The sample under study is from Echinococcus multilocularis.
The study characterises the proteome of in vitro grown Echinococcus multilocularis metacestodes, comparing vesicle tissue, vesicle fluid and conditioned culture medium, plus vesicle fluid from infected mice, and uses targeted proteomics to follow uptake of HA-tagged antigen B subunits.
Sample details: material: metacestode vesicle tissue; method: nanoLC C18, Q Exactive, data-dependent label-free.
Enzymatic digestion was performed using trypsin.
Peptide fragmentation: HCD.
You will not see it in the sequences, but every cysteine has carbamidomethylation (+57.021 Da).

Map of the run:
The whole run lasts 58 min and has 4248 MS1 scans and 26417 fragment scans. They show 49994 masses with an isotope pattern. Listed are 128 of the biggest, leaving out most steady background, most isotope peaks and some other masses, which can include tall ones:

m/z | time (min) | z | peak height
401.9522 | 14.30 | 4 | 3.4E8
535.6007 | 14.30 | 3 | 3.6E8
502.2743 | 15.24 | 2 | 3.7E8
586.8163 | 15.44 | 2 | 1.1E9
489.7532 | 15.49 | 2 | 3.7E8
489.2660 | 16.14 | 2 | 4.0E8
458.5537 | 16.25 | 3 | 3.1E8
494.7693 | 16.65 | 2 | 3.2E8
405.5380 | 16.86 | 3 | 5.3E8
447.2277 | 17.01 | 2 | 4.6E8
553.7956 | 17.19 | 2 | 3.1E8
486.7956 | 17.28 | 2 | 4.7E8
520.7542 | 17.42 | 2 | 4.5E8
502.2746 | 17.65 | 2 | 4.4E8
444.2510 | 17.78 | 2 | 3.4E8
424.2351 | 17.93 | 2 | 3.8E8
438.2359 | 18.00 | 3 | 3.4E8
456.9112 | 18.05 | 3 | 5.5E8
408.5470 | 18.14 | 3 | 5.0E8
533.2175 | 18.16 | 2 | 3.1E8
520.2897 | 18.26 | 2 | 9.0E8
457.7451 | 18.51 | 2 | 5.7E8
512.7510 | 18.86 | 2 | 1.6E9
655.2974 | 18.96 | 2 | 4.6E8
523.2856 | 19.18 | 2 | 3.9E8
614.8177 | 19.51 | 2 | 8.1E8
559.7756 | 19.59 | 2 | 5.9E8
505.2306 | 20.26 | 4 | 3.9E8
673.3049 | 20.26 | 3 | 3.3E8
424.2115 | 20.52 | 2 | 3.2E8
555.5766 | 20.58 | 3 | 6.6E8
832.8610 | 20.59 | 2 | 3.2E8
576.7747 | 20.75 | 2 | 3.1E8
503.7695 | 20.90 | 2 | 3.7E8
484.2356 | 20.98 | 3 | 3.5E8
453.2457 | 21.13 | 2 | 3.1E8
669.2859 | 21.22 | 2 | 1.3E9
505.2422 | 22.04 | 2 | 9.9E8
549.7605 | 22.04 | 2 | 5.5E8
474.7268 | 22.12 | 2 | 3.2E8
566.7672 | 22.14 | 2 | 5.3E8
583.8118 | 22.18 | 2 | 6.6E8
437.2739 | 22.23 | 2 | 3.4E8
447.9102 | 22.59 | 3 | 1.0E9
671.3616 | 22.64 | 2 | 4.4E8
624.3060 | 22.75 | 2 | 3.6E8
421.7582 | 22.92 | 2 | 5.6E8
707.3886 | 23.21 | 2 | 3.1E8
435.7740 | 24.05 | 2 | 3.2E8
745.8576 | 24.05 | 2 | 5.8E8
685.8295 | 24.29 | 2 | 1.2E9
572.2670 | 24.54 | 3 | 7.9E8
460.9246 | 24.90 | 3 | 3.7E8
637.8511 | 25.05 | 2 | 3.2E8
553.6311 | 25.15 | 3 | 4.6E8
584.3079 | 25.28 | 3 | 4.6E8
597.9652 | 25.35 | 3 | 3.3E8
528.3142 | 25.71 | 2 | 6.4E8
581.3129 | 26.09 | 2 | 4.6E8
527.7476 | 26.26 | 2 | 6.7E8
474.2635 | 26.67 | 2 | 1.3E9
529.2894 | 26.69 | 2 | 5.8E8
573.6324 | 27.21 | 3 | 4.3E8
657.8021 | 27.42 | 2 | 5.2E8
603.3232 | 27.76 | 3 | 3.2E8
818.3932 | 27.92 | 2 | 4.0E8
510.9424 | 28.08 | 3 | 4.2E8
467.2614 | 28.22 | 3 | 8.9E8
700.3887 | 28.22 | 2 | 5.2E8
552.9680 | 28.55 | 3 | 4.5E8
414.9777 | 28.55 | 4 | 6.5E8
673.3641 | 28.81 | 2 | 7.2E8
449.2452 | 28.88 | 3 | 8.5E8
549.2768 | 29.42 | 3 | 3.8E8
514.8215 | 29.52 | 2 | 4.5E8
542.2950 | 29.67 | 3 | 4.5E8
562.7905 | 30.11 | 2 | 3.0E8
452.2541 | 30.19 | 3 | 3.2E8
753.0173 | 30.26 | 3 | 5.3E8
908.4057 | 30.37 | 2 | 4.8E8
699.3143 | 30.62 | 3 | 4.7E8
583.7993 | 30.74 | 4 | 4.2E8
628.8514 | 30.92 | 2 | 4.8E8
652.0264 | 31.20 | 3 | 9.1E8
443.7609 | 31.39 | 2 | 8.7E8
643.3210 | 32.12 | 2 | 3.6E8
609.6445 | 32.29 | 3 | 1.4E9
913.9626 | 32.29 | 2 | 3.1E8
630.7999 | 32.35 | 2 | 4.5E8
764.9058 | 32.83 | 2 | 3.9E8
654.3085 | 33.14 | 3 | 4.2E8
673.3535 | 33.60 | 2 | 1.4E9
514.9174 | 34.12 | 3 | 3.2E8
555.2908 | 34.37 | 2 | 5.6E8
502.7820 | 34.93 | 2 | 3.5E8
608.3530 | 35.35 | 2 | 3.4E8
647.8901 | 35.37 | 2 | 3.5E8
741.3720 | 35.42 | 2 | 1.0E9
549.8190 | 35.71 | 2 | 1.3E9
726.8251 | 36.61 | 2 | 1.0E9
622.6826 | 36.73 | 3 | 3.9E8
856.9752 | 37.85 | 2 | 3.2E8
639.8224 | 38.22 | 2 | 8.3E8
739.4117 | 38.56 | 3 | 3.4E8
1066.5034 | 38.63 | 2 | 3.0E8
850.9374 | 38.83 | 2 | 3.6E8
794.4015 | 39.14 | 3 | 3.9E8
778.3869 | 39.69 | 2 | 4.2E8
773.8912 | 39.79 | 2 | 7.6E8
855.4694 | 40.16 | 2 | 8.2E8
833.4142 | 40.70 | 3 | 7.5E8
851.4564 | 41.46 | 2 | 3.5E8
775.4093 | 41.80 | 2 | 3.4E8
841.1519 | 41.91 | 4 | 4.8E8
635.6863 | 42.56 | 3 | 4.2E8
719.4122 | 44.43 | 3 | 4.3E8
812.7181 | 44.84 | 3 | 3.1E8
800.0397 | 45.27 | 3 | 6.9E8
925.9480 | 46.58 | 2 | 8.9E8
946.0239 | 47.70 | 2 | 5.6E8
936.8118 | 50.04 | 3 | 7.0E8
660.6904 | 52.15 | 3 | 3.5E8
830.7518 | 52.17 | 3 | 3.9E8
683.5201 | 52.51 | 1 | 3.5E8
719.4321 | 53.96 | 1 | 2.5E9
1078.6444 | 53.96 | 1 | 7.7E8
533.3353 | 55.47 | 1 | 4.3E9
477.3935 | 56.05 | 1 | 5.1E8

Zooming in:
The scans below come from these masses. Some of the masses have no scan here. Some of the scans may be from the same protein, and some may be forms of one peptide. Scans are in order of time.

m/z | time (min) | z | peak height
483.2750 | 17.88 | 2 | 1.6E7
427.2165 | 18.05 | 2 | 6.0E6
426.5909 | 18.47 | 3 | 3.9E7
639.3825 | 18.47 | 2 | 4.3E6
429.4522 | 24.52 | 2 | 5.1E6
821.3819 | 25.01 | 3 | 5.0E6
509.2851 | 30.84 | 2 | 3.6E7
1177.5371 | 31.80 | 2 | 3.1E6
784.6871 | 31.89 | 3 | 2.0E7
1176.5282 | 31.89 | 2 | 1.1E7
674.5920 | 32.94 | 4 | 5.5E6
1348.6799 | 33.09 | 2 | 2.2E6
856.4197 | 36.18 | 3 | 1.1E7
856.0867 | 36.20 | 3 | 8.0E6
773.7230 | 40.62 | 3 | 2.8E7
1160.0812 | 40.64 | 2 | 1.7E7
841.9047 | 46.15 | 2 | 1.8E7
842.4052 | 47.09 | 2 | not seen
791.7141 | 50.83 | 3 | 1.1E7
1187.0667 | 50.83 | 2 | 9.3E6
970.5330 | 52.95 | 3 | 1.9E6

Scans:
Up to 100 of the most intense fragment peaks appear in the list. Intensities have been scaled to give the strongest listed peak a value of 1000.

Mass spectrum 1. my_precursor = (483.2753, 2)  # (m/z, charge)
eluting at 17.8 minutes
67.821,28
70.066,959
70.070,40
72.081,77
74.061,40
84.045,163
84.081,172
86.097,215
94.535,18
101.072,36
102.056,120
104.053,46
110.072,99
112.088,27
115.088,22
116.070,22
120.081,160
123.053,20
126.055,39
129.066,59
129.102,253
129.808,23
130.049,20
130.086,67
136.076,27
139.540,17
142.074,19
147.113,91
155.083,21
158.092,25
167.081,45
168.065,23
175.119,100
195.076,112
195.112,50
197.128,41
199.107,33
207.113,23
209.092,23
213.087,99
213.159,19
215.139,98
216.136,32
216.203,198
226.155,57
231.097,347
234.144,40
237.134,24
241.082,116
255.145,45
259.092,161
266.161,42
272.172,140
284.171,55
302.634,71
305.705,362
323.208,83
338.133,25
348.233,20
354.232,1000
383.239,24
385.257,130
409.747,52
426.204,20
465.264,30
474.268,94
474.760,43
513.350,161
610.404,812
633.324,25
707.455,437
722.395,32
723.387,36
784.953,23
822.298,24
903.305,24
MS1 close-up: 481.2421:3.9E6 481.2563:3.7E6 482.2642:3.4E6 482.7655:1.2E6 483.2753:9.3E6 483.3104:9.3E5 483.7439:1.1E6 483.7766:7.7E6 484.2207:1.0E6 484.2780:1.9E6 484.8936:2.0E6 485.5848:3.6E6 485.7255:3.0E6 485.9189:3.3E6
Ranked matches: {"EEPPKLPR": 0.99}
Source protein: Mitochondrial import receptor subunit tom70 (EmuJ_001104500, A0A068YET1)
Annotated peaks: 354.232 y6^2, 70.066 Imm-P, 610.404 y5, 707.455 y6, 305.705 y5^2, 231.097 a2, 86.097 Imm-L/I, 84.081 Imm-K-NH3, 84.045 Imm-E-H2O, 513.350 y4, 259.092 b2, 272.172 y2, 385.257 y3, 102.056 a1, 241.082 b2-H2O, 175.119 y1, 474.268 precursor-H2O^2, 323.208 PPK internal, 226.155 PK internal, 409.747 y7-H2O^2, 195.112 PP internal, 255.145 y2-NH3, 474.760 precursor-NH3^2, 112.088 Imm-R-NH3, 158.092 y1-NH3, 338.133 b3-H2O

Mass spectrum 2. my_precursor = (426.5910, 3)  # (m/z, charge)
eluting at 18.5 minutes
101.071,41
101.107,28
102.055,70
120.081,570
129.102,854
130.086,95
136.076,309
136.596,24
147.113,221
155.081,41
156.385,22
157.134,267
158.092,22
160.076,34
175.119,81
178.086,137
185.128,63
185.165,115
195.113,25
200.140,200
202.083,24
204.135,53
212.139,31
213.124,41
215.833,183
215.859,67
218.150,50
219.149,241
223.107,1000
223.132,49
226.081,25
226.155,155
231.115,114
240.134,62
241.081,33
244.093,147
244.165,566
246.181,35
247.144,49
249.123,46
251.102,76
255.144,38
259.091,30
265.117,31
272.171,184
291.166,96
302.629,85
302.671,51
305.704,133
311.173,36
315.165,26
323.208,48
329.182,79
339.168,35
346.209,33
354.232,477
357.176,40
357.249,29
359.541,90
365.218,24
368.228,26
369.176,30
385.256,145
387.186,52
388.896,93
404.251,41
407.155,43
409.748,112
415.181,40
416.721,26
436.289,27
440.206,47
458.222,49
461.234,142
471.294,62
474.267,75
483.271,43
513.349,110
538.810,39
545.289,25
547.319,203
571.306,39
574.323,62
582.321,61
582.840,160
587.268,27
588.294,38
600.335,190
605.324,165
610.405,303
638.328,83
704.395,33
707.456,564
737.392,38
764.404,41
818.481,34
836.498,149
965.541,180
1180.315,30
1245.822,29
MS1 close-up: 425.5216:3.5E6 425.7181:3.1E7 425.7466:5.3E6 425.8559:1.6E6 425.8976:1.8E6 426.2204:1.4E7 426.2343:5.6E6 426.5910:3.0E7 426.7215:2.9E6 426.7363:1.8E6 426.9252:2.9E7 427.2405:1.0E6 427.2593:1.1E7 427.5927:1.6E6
Relative to scan 1, the neutral mass is about 312.22 Da heavier. Shared peaks include scan 1's y1, y2, y3, y4, y5, y5^2, y6 and y6^2. Moved by the same mass: scan 1's b2 to 571.306 (b5 here).
Ranked matches: {"LAKEEPPKLPR": 0.99}
Source protein: Mitochondrial import receptor subunit tom70 (EmuJ_001104500, A0A068YET1)
Annotated peaks: 707.456 y6, 354.232 y6^2, 610.405 y5, 157.134 a2, 547.319 y9^2, 272.171 y2, 965.541 y8, 582.840 y10^2, 836.498 y7, 385.256 y3, 305.704 y5^2, 409.748 y7-H2O^2, 513.349 y4, 388.896 y10^3, 175.119 y1, 329.182 AKE internal, 474.267 y8-H2O^2, 102.055 Imm-E, 185.128 b2, 574.323 y10-NH3^2, 387.186 KEE internal, 458.222 AKEE internal, 323.208 PPK internal, 483.271 y8^2, 213.124 b4-NH3^2, 538.810 y9-NH3^2, 571.306 b5, 255.144 y2-NH3, 311.173 AKE-H2O internal, 818.481 y7-H2O, 369.176 KEE-H2O internal, 101.107 Imm-K, 436.289 PPKL internal, 368.228 y3-NH3, 365.218 y9^3, 158.092 y1-NH3

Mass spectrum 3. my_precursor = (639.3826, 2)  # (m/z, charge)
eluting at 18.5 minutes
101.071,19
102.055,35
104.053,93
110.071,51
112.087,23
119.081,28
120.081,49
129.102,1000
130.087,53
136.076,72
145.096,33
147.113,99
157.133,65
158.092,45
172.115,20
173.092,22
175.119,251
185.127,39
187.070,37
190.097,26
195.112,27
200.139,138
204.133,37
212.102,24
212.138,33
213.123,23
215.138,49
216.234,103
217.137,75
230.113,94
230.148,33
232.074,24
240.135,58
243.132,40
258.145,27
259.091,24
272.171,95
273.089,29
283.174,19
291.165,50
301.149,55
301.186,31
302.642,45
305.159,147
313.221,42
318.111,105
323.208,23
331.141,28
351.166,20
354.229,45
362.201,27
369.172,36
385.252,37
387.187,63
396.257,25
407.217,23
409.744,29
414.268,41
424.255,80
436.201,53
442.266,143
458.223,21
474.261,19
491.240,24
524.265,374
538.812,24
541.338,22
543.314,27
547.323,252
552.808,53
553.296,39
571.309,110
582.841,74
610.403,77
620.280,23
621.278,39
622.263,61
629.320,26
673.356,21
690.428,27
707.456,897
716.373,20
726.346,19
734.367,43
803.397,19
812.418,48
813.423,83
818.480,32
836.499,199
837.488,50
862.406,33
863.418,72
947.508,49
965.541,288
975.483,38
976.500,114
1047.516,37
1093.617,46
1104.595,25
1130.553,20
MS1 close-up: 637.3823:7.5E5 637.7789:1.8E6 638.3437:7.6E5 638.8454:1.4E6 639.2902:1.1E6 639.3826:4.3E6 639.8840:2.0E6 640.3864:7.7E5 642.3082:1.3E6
Same neutral mass as scan 2, in a different charge state and at about the same time. Recurring here: that scan's y3, y5, y6, y6^2, y7, y8, y9^2 and y10^2.
Ranked matches: {"LAKEEPPKLPR": 0.99}
Source protein: Mitochondrial import receptor subunit tom70 (EmuJ_001104500, A0A068YET1)
Annotated peaks: 707.456 y6, 965.541 y8, 547.323 y9^2, 175.119 y1, 836.499 y7, 442.266 b4, 571.309 b5, 272.171 y2, 424.255 b4-H2O, 610.403 y5, 582.841 y10^2, 157.133 a2, 387.187 KEE internal, 354.229 y6^2, 158.092 y1-NH3, 313.221 b3, 414.268 a4, 185.127 b2, 553.296 b5-H2O, 385.252 y3, 102.055 Imm-E, 409.744 y7-H2O^2, 543.314 a5, 690.428 y6-NH3, 538.812 y9-NH3^2, 112.087 Imm-R-NH3, 323.208 PPK internal, 458.223 AKEE internal

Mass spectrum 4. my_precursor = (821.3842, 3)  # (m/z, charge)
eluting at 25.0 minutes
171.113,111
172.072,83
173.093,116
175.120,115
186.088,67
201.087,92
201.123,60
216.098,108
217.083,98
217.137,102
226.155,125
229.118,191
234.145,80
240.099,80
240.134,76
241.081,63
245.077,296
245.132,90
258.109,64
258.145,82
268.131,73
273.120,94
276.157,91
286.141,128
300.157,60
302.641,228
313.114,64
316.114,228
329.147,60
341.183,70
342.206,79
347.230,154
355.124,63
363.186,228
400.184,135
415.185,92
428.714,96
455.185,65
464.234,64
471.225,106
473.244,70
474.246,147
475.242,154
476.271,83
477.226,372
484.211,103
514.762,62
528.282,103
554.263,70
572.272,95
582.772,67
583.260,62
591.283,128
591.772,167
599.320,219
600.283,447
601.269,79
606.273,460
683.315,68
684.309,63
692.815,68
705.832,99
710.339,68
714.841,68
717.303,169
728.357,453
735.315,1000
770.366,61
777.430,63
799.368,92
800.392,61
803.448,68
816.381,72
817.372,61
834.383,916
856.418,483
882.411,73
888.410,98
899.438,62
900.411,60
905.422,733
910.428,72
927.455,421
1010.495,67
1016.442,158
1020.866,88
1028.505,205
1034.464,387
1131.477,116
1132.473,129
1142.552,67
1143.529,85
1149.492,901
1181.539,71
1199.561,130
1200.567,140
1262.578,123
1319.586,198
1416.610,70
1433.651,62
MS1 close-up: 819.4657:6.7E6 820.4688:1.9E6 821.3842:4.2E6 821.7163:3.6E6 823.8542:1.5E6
Ranked matches: {"KPSTNAEQATNGLDEAVEENSEK selected as M+1": 0.99}
Source protein: Mitochondrial import receptor subunit tom70 (EmuJ_001104500, A0A068YET1)
Annotated peaks: 735.315 y6, 834.383 y7, 1149.492 y10, 905.422 y8, 856.418 b8, 606.273 y5, 728.357 b7, 600.283 b12^2, 927.455 b9, 1034.464 y9, 477.226 y4, 245.077 DE internal, 363.186 y3, 316.114 DEA internal, 599.320 b6, 1028.505 b10, 1319.586 y12, 229.118 LD internal, 717.303 y6-H2O, 591.772 b12-NH3^2, 1016.442 y9-H2O, 1200.567 b12 13C, 400.184 PSTN internal, 1199.561 b12, 1132.473 y10-NH3, 286.141 PST internal, 591.283 b12-H2O^2, 226.155 b2, 1262.578 y11, 173.093 y3-H2O^2, 1131.477 y10-H2O, 171.113 GL internal, 216.098 TN internal, 528.282 b5, 705.832 b14-NH3^2, 888.410 y8-NH3, 217.083 SE internal, 428.714 b8^2, 273.120 TNG internal, 201.087 AE internal, 415.185 GLDE internal, 276.157 y2, 172.072 NG internal, 258.145 y2-H2O, 240.099 EQ-H2O internal, 268.131 PST-H2O internal, 910.428 b9-NH3, 816.381 y7-H2O, 1181.539 b12-H2O, 1416.610 y13-NH3, 710.339 b7-H2O, 1142.552 b11, 1010.495 b10-H2O, 186.088 NA internal, 464.234 b9^2, 258.109 EQ internal, 514.762 b10^2, 1433.651 y13, 817.372 y7-NH3, 329.147 AEQ internal, 300.157 b6^2, 201.123 LD-CO internal

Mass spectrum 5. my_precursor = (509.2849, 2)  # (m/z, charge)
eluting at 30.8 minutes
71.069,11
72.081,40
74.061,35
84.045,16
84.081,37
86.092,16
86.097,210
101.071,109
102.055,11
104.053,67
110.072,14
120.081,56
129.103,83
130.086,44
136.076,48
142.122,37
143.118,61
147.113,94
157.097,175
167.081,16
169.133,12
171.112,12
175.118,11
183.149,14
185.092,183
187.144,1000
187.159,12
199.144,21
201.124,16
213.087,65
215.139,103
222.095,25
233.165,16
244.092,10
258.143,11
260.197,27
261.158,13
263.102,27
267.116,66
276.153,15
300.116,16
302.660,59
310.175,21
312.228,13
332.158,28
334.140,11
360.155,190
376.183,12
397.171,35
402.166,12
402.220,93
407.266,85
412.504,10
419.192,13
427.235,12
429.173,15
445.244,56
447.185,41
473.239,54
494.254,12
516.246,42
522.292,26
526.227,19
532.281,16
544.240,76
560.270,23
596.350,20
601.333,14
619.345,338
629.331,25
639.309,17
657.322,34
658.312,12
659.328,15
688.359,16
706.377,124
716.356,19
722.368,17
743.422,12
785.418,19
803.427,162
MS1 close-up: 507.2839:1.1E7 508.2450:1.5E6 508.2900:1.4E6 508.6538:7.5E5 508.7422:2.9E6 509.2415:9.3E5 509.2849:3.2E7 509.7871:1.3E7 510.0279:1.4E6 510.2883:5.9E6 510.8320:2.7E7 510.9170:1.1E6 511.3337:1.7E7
Ranked matches: {"TLPSPDFIK": 0.99}
Source protein: Mitochondrial import receptor subunit tom70 (EmuJ_001104500, A0A068YET1)
Annotated peaks: 187.144 a2, 619.345 y5, 86.097 Imm-L/I, 360.155 PDF internal, 185.092 PS internal, 157.097 PS-CO internal, 803.427 y7, 706.377 y6, 215.139 b2, 147.113 y1, 402.220 y7^2, 407.266 y3, 129.103 y1-H2O, 544.240 PSPDF internal, 213.087 PD internal, 120.081 Imm-F, 473.239 PDFI internal, 130.086 y1-NH3, 447.185 SPDF internal, 84.081 Imm-K-NH3, 74.061 a1, 397.171 PSPD internal, 657.322 PSPDFI internal, 260.197 y2, 263.102 DF internal, 522.292 y4, 310.175 y5^2, 785.418 y7-H2O, 167.081 PS-H2O internal, 233.165 FI-CO internal, 300.116 SPD internal, 601.333 y5-H2O, 261.158 FI internal, 376.183 DFI internal

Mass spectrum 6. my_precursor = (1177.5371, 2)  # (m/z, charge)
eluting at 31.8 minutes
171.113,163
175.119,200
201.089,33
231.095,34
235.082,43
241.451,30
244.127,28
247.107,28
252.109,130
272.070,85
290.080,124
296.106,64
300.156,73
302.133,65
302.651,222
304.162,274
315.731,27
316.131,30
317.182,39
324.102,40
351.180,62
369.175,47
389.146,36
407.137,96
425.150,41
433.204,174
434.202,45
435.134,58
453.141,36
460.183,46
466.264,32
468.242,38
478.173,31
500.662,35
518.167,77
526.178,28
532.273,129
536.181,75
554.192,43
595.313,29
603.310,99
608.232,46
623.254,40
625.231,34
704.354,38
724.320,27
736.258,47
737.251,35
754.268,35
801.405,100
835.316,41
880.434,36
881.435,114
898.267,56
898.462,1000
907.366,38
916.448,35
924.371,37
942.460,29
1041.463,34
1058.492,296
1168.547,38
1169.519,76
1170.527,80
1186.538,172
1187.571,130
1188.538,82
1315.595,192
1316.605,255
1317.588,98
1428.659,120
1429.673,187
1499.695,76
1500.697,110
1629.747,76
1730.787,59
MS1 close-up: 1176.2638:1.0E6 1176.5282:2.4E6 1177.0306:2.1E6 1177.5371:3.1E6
Ranked matches: {"AVECYTEALEQCPPTAVEER selected as M+2": 0.99}
Source protein: Mitochondrial import receptor subunit tom70 (EmuJ_001104500, A0A068YET1)
Annotated peaks: 898.462 y8, 1058.492 y9, 304.162 y2, 1316.605 y11 13C, 175.119 y1, 1315.595 y11, 1429.673 y12 13C, 433.204 y3, 1186.538 y10, 171.113 b2, 532.273 y4, 290.080 EC internal, 1428.659 y12, 881.435 y8-NH3, 1500.697 y13 13C, 801.405 y7, 603.310 y5, 407.137 CYT-H2O internal, 272.070 EC-H2O internal, 1170.527 y10-NH3 13C, 1499.695 y13, 1169.519 y10-NH3, 300.156 b3, 302.133 TEA internal, 296.106 CY-CO internal, 435.134 ECY-H2O internal, 460.183 b4, 554.192 ECYT internal, 425.150 CYT internal, 623.254 b5, 324.102 CY internal, 704.354 y6, 1168.547 y10-H2O, 924.371 b8, 389.146 VEC internal, 453.141 ECY internal, 1041.463 y9-NH3, 201.089 EA internal, 466.264 PPTAV internal

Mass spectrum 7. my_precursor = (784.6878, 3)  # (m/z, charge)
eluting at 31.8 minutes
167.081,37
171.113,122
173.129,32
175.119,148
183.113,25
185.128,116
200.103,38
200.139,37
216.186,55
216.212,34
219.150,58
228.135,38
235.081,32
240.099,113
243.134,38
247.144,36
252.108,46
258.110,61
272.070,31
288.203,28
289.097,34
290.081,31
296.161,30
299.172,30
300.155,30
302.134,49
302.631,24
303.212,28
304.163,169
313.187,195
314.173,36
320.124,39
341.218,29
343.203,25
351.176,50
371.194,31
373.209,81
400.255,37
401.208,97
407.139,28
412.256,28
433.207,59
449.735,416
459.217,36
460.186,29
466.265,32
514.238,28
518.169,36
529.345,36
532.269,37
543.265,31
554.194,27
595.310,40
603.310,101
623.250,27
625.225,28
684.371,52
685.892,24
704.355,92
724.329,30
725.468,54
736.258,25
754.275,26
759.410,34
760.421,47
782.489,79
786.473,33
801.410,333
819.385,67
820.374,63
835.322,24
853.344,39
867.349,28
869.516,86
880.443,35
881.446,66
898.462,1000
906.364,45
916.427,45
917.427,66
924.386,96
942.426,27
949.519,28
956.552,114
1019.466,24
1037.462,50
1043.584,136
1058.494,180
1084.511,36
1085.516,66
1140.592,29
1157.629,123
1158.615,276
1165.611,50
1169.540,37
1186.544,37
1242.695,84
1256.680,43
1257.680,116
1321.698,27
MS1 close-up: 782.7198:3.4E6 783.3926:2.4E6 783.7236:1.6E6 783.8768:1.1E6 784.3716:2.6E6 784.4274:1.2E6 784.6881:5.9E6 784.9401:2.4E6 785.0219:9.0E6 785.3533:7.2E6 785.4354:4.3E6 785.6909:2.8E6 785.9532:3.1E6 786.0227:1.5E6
Ranked matches: {"AVECYTEALEQCPPTAVEER": 0.99}
Source protein: Mitochondrial import receptor subunit tom70 (EmuJ_001104500, A0A068YET1)
Annotated peaks: 898.462 y8, 449.735 y8^2, 801.410 y7, 1058.494 y9, 304.163 y2, 175.119 y1, 171.113 b2, 185.128 AL internal, 240.099 EQ-H2O internal, 603.310 y5, 401.208 y7^2, 924.386 b8, 704.355 y6, 258.110 EQ internal, 433.207 y3, 1037.462 b9, 302.134 TEA internal, 906.364 b8-H2O, 595.310 PPTAVE internal, 853.344 b7, 243.134 LE internal, 532.269 y4, 1186.544 y10, 314.173 EAL internal, 289.097 QC internal, 466.265 PPTAV internal, 272.070 EC-H2O internal, 371.194 LEQ internal, 290.081 EC internal, 300.155 b3, 296.161 PPT internal, 460.186 b4, 554.194 ECYT internal, 623.250 b5, 835.322 b7-H2O

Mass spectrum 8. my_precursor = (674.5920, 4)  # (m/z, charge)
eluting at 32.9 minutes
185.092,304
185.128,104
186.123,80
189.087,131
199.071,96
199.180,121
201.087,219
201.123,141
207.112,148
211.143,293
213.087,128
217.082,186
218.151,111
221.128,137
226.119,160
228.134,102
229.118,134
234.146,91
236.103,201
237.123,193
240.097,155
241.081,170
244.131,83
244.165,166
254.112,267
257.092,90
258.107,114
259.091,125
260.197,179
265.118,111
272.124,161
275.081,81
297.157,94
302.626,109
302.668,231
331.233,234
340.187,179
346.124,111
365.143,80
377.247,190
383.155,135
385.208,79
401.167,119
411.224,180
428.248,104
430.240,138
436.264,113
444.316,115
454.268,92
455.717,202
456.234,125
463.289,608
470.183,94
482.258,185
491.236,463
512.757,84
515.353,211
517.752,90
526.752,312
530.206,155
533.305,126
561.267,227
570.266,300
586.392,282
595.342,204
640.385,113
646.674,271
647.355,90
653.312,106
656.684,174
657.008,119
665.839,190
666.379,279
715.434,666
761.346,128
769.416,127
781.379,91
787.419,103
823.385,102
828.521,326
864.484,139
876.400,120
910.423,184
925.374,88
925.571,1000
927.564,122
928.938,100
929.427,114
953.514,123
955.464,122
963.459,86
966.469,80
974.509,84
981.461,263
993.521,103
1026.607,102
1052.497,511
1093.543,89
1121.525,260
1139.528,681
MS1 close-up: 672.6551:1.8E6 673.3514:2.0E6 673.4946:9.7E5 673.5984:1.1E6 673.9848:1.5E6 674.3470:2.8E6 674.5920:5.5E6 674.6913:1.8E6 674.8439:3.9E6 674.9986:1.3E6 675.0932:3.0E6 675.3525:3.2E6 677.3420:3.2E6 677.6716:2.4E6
Ranked matches: {"KGLHSEEEAASPSSEETPLEAAIALK selected as M+1": 0.99}
Source protein: Mitochondrial import receptor subunit tom70 (EmuJ_001104500, A0A068YET1)
Annotated peaks: 925.571 y9, 1139.528 b11, 715.434 y7, 463.289 y9^2, 1052.497 b10, 491.236 b9^2, 828.521 y8, 526.752 b10^2, 185.092 SP internal, 570.266 b11^2, 211.143 PL internal, 586.392 y6, 254.112 EAA-H2O internal, 981.461 b9, 1121.525 b11-H2O, 331.233 y3, 561.267 b11-H2O^2, 201.087 EA internal, 515.353 y5, 595.342 PLEAAI internal, 455.717 b8^2, 217.082 SE internal, 482.258 PLEAA internal, 910.423 b8, 411.224 PLEA internal, 260.197 y2, 340.187 PLE internal, 241.081 EE-H2O internal, 272.124 EAA internal, 530.206 PSSEE internal, 189.087 SE-CO internal, 761.346 b15-H2O^2, 769.416 y15-H2O^2, 259.091 EE internal, 401.167 EEAA internal, 444.316 y4, 436.264 b4, 346.124 SEE internal, 653.312 b13-H2O^2, 185.128 AI internal, 1026.607 y10, 199.071 SE-H2O internal, 781.379 b7, 517.752 b10-H2O^2, 963.459 b9-H2O, 186.123 b2, 385.208 LEAA internal

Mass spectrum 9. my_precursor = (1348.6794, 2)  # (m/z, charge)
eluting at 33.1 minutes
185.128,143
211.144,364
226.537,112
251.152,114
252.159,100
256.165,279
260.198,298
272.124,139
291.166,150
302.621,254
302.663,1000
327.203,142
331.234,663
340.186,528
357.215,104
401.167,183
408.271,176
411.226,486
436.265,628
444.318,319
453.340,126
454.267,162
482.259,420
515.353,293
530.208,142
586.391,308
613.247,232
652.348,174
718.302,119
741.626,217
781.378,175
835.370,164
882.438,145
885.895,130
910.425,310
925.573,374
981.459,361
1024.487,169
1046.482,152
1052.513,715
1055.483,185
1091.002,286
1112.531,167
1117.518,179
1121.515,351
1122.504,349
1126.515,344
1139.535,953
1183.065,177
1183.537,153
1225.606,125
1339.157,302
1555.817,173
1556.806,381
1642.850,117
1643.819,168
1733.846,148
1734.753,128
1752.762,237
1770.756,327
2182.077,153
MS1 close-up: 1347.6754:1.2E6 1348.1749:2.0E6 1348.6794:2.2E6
Ranked matches: {"KGLHSEEEAASPSSEETPLEAAIALK selected as M+2": 0.99}
Source protein: Mitochondrial import receptor subunit tom70 (EmuJ_001104500, A0A068YET1)
Annotated peaks: 1139.535 b11, 1052.513 b10, 331.234 y3, 436.265 b4, 340.186 PLE internal, 411.226 PLEA internal, 482.259 PLEAA internal, 925.573 y9, 211.144 PL internal, 981.459 b9, 1121.515 b11-H2O, 1122.504 b11-NH3, 444.318 y4, 910.425 b8, 586.391 y6, 1339.157 precursor-NH3^2, 260.198 y2, 515.353 y5, 256.165 AAI internal, 1752.762 b17-NH3, 401.167 EEAA internal, 1117.518 b22-NH3^2, 408.271 a4, 781.378 b7, 652.348 b6, 1555.817 y15, 1046.482 b20-NH3^2, 185.128 AI internal, 530.208 PSSEE internal, 327.203 AAIA internal, 272.124 EAA internal, 1642.850 y16, 251.152 LH internal

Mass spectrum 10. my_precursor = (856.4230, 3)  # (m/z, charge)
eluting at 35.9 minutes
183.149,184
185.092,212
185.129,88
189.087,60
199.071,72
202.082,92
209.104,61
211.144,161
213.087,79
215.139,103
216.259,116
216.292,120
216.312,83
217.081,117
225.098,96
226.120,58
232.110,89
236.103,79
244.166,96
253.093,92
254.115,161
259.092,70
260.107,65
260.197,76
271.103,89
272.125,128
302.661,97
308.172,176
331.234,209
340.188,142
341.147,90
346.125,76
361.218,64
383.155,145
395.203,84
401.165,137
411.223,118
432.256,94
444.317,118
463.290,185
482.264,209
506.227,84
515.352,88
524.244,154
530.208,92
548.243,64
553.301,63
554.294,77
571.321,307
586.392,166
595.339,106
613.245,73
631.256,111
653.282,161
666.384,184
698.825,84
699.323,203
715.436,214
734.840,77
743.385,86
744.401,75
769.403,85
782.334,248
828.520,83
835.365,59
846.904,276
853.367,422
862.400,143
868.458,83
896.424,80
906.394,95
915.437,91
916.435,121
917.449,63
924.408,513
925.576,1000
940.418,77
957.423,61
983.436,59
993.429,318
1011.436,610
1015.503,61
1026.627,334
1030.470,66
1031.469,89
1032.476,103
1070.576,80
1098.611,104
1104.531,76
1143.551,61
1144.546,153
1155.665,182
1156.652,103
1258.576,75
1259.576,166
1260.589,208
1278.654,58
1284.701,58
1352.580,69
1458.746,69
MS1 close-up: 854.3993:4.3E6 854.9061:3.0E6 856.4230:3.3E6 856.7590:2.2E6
Ranked matches: {"GLHSEEEAASPSSEETPLEAAIALK selected as M+1": 0.99}
Source protein: Mitochondrial import receptor subunit tom70 (EmuJ_001104500, A0A068YET1)
Annotated peaks: 925.576 y9, 1011.436 b10, 924.408 b9, 853.367 b8, 1026.627 y10, 993.429 b10-H2O, 782.334 b7, 715.436 y7, 185.092 SP internal, 331.234 y3, 482.264 PLEAA internal, 463.290 y9^2, 183.149 PL-CO internal, 1155.665 y11, 308.172 b3, 586.392 y6, 653.282 b6, 211.144 PL internal, 254.115 EAA-H2O internal, 524.244 b5, 340.188 PLE internal, 401.165 EEAA internal, 272.125 EAA internal, 444.317 y4, 411.223 PLEA internal, 217.081 SE internal, 631.256 PSSEET internal, 225.098 HS internal, 906.394 b9-H2O, 530.208 PSSEE internal, 185.129 AI internal, 515.352 y5, 769.403 y15-H2O^2, 395.203 b4, 506.227 b10^2, 828.520 y8, 260.197 y2, 346.125 SEE internal, 199.071 SE-H2O internal, 259.092 EE internal, 1458.746 y14, 189.087 SE-CO internal, 983.436 a10, 835.365 b8-H2O, 1284.701 y12

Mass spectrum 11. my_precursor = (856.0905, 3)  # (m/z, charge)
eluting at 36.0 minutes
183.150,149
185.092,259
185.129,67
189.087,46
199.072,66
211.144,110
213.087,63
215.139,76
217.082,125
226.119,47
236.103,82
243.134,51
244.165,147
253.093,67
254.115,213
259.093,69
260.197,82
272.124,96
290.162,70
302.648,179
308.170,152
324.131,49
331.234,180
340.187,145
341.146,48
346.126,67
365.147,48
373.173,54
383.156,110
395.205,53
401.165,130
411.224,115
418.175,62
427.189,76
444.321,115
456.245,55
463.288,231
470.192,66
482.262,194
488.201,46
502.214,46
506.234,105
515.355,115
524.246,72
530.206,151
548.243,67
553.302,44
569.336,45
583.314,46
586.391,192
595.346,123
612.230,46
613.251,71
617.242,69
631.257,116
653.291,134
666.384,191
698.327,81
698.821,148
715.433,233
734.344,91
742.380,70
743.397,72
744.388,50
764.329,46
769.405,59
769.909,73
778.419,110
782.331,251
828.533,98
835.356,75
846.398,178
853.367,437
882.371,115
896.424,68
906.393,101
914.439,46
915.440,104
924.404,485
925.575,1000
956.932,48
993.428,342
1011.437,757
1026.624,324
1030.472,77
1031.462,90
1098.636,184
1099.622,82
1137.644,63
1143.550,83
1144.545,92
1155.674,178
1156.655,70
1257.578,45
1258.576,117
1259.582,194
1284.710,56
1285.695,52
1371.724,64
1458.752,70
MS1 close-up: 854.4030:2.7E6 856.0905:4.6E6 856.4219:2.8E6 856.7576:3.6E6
Ranked matches: {"GLHSEEEAASPSSEETPLEAAIALK": 0.99}
Source protein: Mitochondrial import receptor subunit tom70 (EmuJ_001104500, A0A068YET1)
Annotated peaks: 925.575 y9, 1011.437 b10, 924.404 b9, 853.367 b8, 993.428 b10-H2O, 1026.624 y10, 185.092 SP internal, 782.331 b7, 715.433 y7, 463.288 y9^2, 254.115 EAA-H2O internal, 482.262 PLEAA internal, 586.391 y6, 331.234 y3, 1155.674 y11, 308.170 b3, 530.206 PSSEE internal, 183.150 PL-CO internal, 340.187 PLE internal, 653.291 b6, 401.165 EEAA internal, 217.082 SE internal, 595.346 PLEAAI internal, 631.257 PSSEET internal, 411.224 PLEA internal, 515.355 y5, 444.321 y4, 211.144 PL internal, 778.419 y15^2, 506.234 b5-H2O, 906.393 b9-H2O, 828.533 y8, 272.124 EAA internal, 260.197 y2, 215.139 LE-CO internal, 427.189 b8^2, 835.356 b8-H2O, 769.909 y15-NH3^2, 524.246 b5, 1458.752 y14, 290.162 b3-H2O, 259.093 EE internal, 185.129 AI internal, 346.126 SEE internal, 199.072 SE-H2O internal, 1371.724 y13, 1137.644 y11-H2O, 418.175 b8-H2O^2, 769.405 y15-H2O^2, 1284.710 y12, 395.205 b4, 243.134 LE internal, 764.329 b7-H2O, 189.087 SE-CO internal, 569.336 y11-H2O^2

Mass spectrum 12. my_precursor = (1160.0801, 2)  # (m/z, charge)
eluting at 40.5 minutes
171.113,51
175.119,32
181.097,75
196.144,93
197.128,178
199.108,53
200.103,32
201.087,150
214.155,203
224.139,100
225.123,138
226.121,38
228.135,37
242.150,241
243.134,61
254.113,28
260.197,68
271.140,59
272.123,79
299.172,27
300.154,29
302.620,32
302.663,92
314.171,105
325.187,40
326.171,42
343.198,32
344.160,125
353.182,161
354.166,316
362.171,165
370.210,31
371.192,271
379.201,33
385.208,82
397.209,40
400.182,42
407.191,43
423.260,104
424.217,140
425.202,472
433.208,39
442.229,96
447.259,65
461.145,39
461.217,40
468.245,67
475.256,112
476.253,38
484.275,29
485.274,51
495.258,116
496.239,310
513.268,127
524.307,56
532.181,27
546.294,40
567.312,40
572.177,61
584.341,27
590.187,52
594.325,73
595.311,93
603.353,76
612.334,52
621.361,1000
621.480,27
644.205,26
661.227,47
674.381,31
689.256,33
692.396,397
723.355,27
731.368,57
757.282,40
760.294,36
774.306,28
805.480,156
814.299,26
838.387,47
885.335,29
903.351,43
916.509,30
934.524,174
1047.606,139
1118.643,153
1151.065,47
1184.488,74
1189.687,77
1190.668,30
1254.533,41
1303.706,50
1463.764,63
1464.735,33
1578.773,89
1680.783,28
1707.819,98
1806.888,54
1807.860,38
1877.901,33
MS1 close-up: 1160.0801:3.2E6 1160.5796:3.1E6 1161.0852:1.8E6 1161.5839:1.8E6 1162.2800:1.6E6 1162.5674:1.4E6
Ranked matches: {"QLEAAVEDCNAALELAPTYLK": 0.99}
Source protein: Mitochondrial import receptor subunit tom70 (EmuJ_001104500, A0A068YET1)
Annotated peaks: 621.361 y5, 425.202 b4-NH3, 692.396 y6, 354.166 b3-NH3, 496.239 b5-NH3, 371.192 b3, 242.150 b2, 214.155 a2, 934.524 y8, 362.171 PTY internal, 353.182 b3-H2O, 805.480 y7, 1118.643 y10, 201.087 EA internal, 424.217 b4-H2O, 1047.606 y9, 225.123 b2-NH3, 513.268 b5, 344.160 PTY-H2O internal, 495.258 b5-H2O, 475.256 PTYL internal, 314.171 LEA internal, 423.260 y3, 224.139 b2-H2O, 1707.819 y15, 442.229 b4, 595.311 b6-NH3, 1578.773 y14, 385.208 LEAA internal, 272.123 EAA internal, 1189.687 y11, 603.353 y5-H2O, 181.097 PT-H2O internal, 1184.488 b11-NH3, 594.325 b6-H2O, 260.197 y2, 1463.764 y13, 243.134 LE internal, 524.307 y4, 1806.888 y16, 199.108 PT internal, 612.334 b6, 485.274 a5, 171.113 AV internal, 838.387 b8-H2O, 1151.065 precursor-H2O^2, 1254.533 b12-H2O, 461.145 DCNA internal, 433.208 APTY internal, 343.198 a3, 674.381 y6-H2O, 370.210 NAAL internal, 916.509 y8-H2O, 300.154 AVE internal, 254.113 EAA-H2O internal, 1680.783 b16-H2O, 584.341 a6

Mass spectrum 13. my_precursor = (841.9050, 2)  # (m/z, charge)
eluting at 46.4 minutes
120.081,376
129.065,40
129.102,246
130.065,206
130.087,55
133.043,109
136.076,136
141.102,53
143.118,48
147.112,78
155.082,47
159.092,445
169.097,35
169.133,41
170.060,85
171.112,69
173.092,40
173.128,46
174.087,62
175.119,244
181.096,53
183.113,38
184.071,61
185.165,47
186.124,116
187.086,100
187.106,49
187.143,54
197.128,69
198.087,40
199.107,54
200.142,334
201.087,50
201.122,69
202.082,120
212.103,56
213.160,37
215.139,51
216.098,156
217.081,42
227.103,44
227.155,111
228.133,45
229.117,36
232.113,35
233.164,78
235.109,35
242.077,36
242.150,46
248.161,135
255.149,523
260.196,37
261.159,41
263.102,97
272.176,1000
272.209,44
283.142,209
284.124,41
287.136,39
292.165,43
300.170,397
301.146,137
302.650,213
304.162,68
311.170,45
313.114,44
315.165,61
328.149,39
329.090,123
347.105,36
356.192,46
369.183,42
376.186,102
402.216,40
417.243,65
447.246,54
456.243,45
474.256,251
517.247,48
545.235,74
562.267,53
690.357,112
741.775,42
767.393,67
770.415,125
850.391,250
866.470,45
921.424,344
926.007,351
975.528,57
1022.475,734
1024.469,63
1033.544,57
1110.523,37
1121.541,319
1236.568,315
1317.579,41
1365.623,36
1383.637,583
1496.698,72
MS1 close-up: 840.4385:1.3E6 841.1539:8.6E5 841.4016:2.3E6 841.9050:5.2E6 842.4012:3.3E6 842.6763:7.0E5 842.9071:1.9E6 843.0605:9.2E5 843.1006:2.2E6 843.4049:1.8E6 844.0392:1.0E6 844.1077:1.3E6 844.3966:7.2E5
Ranked matches: {"WLFDVTACCLLER": 0.99}
Source protein: Mitochondrial import receptor subunit tom70 (EmuJ_001104500, A0A068YET1)
Annotated peaks: 272.176 a2, 1022.475 y8, 1383.637 y11, 159.092 Imm-W, 300.170 b2, 120.081 Imm-F, 921.424 y7, 1121.541 y9, 1236.568 y10, 850.391 y6, 175.119 y1, 690.357 y5, 133.043 Imm-C(cam), 376.186 LFD internal, 263.102 FD internal, 233.164 LF-CO internal, 201.122 VT internal, 304.162 y2, 417.243 y3, 562.267 b4, 155.082 TA-H2O internal, 173.128 VT-CO internal, 261.159 LF internal, 173.092 TA internal, 287.136 y2-NH3, 183.113 VT-H2O internal, 1365.623 y11-H2O, 235.109 FD-CO internal

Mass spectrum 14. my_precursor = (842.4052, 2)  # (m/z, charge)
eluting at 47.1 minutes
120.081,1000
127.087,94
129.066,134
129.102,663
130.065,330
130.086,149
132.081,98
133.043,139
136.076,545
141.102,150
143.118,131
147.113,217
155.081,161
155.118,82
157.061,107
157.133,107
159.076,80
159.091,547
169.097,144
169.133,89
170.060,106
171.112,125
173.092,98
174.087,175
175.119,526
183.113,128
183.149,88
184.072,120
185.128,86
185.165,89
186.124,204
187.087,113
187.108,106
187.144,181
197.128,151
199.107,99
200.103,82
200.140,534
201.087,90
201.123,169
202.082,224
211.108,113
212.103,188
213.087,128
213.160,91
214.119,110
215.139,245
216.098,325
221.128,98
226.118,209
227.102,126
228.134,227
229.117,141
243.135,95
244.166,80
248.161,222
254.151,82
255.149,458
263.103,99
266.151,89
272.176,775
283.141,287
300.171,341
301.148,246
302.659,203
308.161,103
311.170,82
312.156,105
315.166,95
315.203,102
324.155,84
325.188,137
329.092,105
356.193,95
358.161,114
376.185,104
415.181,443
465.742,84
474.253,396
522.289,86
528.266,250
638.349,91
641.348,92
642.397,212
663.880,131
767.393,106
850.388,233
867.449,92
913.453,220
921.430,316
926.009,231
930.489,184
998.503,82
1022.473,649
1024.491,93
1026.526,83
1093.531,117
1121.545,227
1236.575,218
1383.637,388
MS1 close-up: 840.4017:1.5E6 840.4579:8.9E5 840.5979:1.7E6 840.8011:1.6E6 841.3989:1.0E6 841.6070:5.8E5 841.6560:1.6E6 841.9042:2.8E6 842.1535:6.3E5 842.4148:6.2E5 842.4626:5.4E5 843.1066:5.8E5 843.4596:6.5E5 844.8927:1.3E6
Ranked matches: {"WLFDVTACCLLER selected as M+1": 0.99}
Source protein: Mitochondrial import receptor subunit tom70 (EmuJ_001104500, A0A068YET1)
Annotated peaks: 120.081 Imm-F, 272.176 a2, 1022.473 y8, 159.091 Imm-W, 175.119 y1, 1383.637 y11, 300.171 b2, 921.430 y7, 850.388 y6, 1121.545 y9, 1236.575 y10, 133.043 Imm-C(cam), 376.185 LFD internal

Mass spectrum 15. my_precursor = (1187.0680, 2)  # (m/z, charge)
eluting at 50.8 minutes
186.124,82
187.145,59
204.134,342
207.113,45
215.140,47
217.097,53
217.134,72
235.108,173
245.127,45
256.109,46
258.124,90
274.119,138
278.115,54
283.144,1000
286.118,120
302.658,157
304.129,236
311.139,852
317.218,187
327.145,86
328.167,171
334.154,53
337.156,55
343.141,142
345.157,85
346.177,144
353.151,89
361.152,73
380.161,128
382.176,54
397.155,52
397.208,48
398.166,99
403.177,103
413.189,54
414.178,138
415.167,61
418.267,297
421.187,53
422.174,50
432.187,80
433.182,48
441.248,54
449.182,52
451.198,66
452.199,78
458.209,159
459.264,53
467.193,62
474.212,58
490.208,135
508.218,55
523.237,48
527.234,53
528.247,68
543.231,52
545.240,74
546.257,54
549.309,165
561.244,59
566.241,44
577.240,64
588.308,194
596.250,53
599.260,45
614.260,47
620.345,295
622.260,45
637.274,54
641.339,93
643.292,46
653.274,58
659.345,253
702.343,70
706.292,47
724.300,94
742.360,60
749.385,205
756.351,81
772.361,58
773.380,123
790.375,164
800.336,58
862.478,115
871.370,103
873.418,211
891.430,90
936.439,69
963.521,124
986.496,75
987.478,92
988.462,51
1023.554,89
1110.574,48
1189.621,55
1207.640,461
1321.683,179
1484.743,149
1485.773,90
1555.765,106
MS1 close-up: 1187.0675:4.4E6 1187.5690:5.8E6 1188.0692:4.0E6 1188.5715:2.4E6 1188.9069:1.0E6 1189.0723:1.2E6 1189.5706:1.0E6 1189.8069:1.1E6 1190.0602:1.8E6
Ranked matches: {"FYFSSWAYNPFTLEAMTIGK": 0.99}
Source protein: Mitochondrial import receptor subunit tom70 (EmuJ_001104500, A0A068YET1)
Annotated peaks: 283.144 a2, 311.139 b2, 1207.640 y11, 204.134 y2, 418.267 y4, 620.345 y6, 659.345 PFTLEA internal, 749.385 y7, 317.218 y3, 1321.683 y12, 235.108 FS internal, 328.167 PFT-H2O internal, 549.309 y5, 458.209 b3, 1484.743 y13, 346.177 PFT internal, 343.141 SSW-H2O internal, 274.119 SW internal, 963.521 y9, 862.478 y8, 1555.765 y14, 871.370 b7-H2O, 258.124 WA internal, 327.145 SWA-H2O internal, 345.157 SWA internal, 186.124 y2-H2O, 432.187 SSWA internal, 545.240 b4, 361.152 SSW internal, 217.134 PF-CO internal, 187.145 TL-CO internal, 800.336 b6-H2O, 1189.621 y11-H2O, 508.218 FSSW internal, 278.115 YN internal, 527.234 b4-H2O, 217.097 FS-H2O internal, 421.187 WAY internal, 1110.574 y10, 215.140 TL internal, 614.260 b5-H2O, 256.109 SW-H2O internal, 207.113 FS-CO internal, 245.127 PF internal

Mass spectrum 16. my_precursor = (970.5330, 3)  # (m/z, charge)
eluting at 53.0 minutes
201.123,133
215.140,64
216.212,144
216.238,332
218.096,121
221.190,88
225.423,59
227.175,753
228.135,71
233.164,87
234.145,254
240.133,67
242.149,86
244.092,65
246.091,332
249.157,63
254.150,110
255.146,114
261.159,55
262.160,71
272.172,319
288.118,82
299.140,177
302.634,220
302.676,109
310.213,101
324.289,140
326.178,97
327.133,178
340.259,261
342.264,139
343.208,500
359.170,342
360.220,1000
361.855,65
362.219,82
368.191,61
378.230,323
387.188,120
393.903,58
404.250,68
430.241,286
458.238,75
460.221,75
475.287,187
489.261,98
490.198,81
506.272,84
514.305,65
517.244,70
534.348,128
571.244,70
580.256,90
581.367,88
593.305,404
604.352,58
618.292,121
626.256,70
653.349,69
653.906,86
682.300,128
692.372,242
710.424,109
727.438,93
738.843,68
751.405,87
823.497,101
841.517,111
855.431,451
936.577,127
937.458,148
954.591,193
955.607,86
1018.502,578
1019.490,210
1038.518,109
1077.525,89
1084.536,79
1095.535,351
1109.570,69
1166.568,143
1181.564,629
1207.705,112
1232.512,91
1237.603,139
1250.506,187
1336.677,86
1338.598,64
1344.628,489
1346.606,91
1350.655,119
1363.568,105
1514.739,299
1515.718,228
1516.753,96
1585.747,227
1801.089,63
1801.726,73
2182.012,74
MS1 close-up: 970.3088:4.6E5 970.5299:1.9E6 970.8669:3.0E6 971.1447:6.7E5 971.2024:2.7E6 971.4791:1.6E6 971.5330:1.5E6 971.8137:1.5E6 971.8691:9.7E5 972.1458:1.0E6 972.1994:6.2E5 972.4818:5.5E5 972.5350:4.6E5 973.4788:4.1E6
Ranked matches: {"ILLFGTPVLIASVAGLYYYYVYSAPR": 0.99}
Source protein: Mitochondrial import receptor subunit tom70 (EmuJ_001104500, A0A068YET1)
Annotated peaks: 227.175 b2, 1181.564 y9, 1018.502 y8, 343.208 y3, 1344.628 y10, 855.431 y7, 593.305 y5, 272.172 y2, 1514.739 y12, 430.241 y4, 340.259 b3, 692.372 y6, 1585.747 y13, 954.591 b9, 936.577 b9-H2O, 255.146 y2-NH3, 841.517 b8, 310.213 PVL internal, 823.497 b8-H2O, 326.178 y3-NH3, 581.367 PVLIAS internal, 242.149 AGL internal, 490.198 YYY internal, 228.135 VAG internal

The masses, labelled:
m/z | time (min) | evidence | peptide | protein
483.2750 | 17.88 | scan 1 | EEPPKLPR | Mitochondrial import receptor subunit tom70 (A0A068YET1)
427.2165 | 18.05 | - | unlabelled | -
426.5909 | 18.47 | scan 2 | LAKEEPPKLPR | Mitochondrial import receptor subunit tom70 (A0A068YET1)
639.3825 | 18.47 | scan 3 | LAKEEPPKLPR | Mitochondrial import receptor subunit tom70 (A0A068YET1)
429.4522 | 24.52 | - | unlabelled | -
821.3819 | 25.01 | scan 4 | KPSTNAEQATNGLDEAVEENSEK selected as M+1 | Mitochondrial import receptor subunit tom70 (A0A068YET1)
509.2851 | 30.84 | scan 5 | TLPSPDFIK | Mitochondrial import receptor subunit tom70 (A0A068YET1)
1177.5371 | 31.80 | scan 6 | AVECYTEALEQCPPTAVEER selected as M+2 | Mitochondrial import receptor subunit tom70 (A0A068YET1)
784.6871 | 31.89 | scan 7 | AVECYTEALEQCPPTAVEER | Mitochondrial import receptor subunit tom70 (A0A068YET1)
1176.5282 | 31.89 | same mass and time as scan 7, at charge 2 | AVECYTEALEQCPPTAVEER | Mitochondrial import receptor subunit tom70 (A0A068YET1)
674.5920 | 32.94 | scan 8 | KGLHSEEEAASPSSEETPLEAAIALK selected as M+1 | Mitochondrial import receptor subunit tom70 (A0A068YET1)
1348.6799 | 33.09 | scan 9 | KGLHSEEEAASPSSEETPLEAAIALK selected as M+2 | Mitochondrial import receptor subunit tom70 (A0A068YET1)
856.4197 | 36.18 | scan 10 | GLHSEEEAASPSSEETPLEAAIALK selected as M+1 | Mitochondrial import receptor subunit tom70 (A0A068YET1)
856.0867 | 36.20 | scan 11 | GLHSEEEAASPSSEETPLEAAIALK | Mitochondrial import receptor subunit tom70 (A0A068YET1)
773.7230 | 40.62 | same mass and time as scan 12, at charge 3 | QLEAAVEDCNAALELAPTYLK | Mitochondrial import receptor subunit tom70 (A0A068YET1)
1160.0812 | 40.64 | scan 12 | QLEAAVEDCNAALELAPTYLK | Mitochondrial import receptor subunit tom70 (A0A068YET1)
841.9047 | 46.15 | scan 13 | WLFDVTACCLLER | Mitochondrial import receptor subunit tom70 (A0A068YET1)
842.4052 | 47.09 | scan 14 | WLFDVTACCLLER selected as M+1 | Mitochondrial import receptor subunit tom70 (A0A068YET1)
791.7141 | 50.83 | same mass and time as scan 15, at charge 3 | FYFSSWAYNPFTLEAMTIGK | Mitochondrial import receptor subunit tom70 (A0A068YET1)
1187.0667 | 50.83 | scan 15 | FYFSSWAYNPFTLEAMTIGK | Mitochondrial import receptor subunit tom70 (A0A068YET1)
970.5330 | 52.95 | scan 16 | ILLFGTPVLIASVAGLYYYYVYSAPR | Mitochondrial import receptor subunit tom70 (A0A068YET1)

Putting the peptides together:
- Scans 1, 2, 3, 4, 5, 6, 7, 8, 9, 10, 11, 12, 13, 14, 15 and 16: 11 peptides of Mitochondrial import receptor subunit tom70 (EmuJ_001104500, A0A068YET1). These scans cover residues 11-62, 77-96, 112-132, 150-162 and 183-245 of its 618 residues.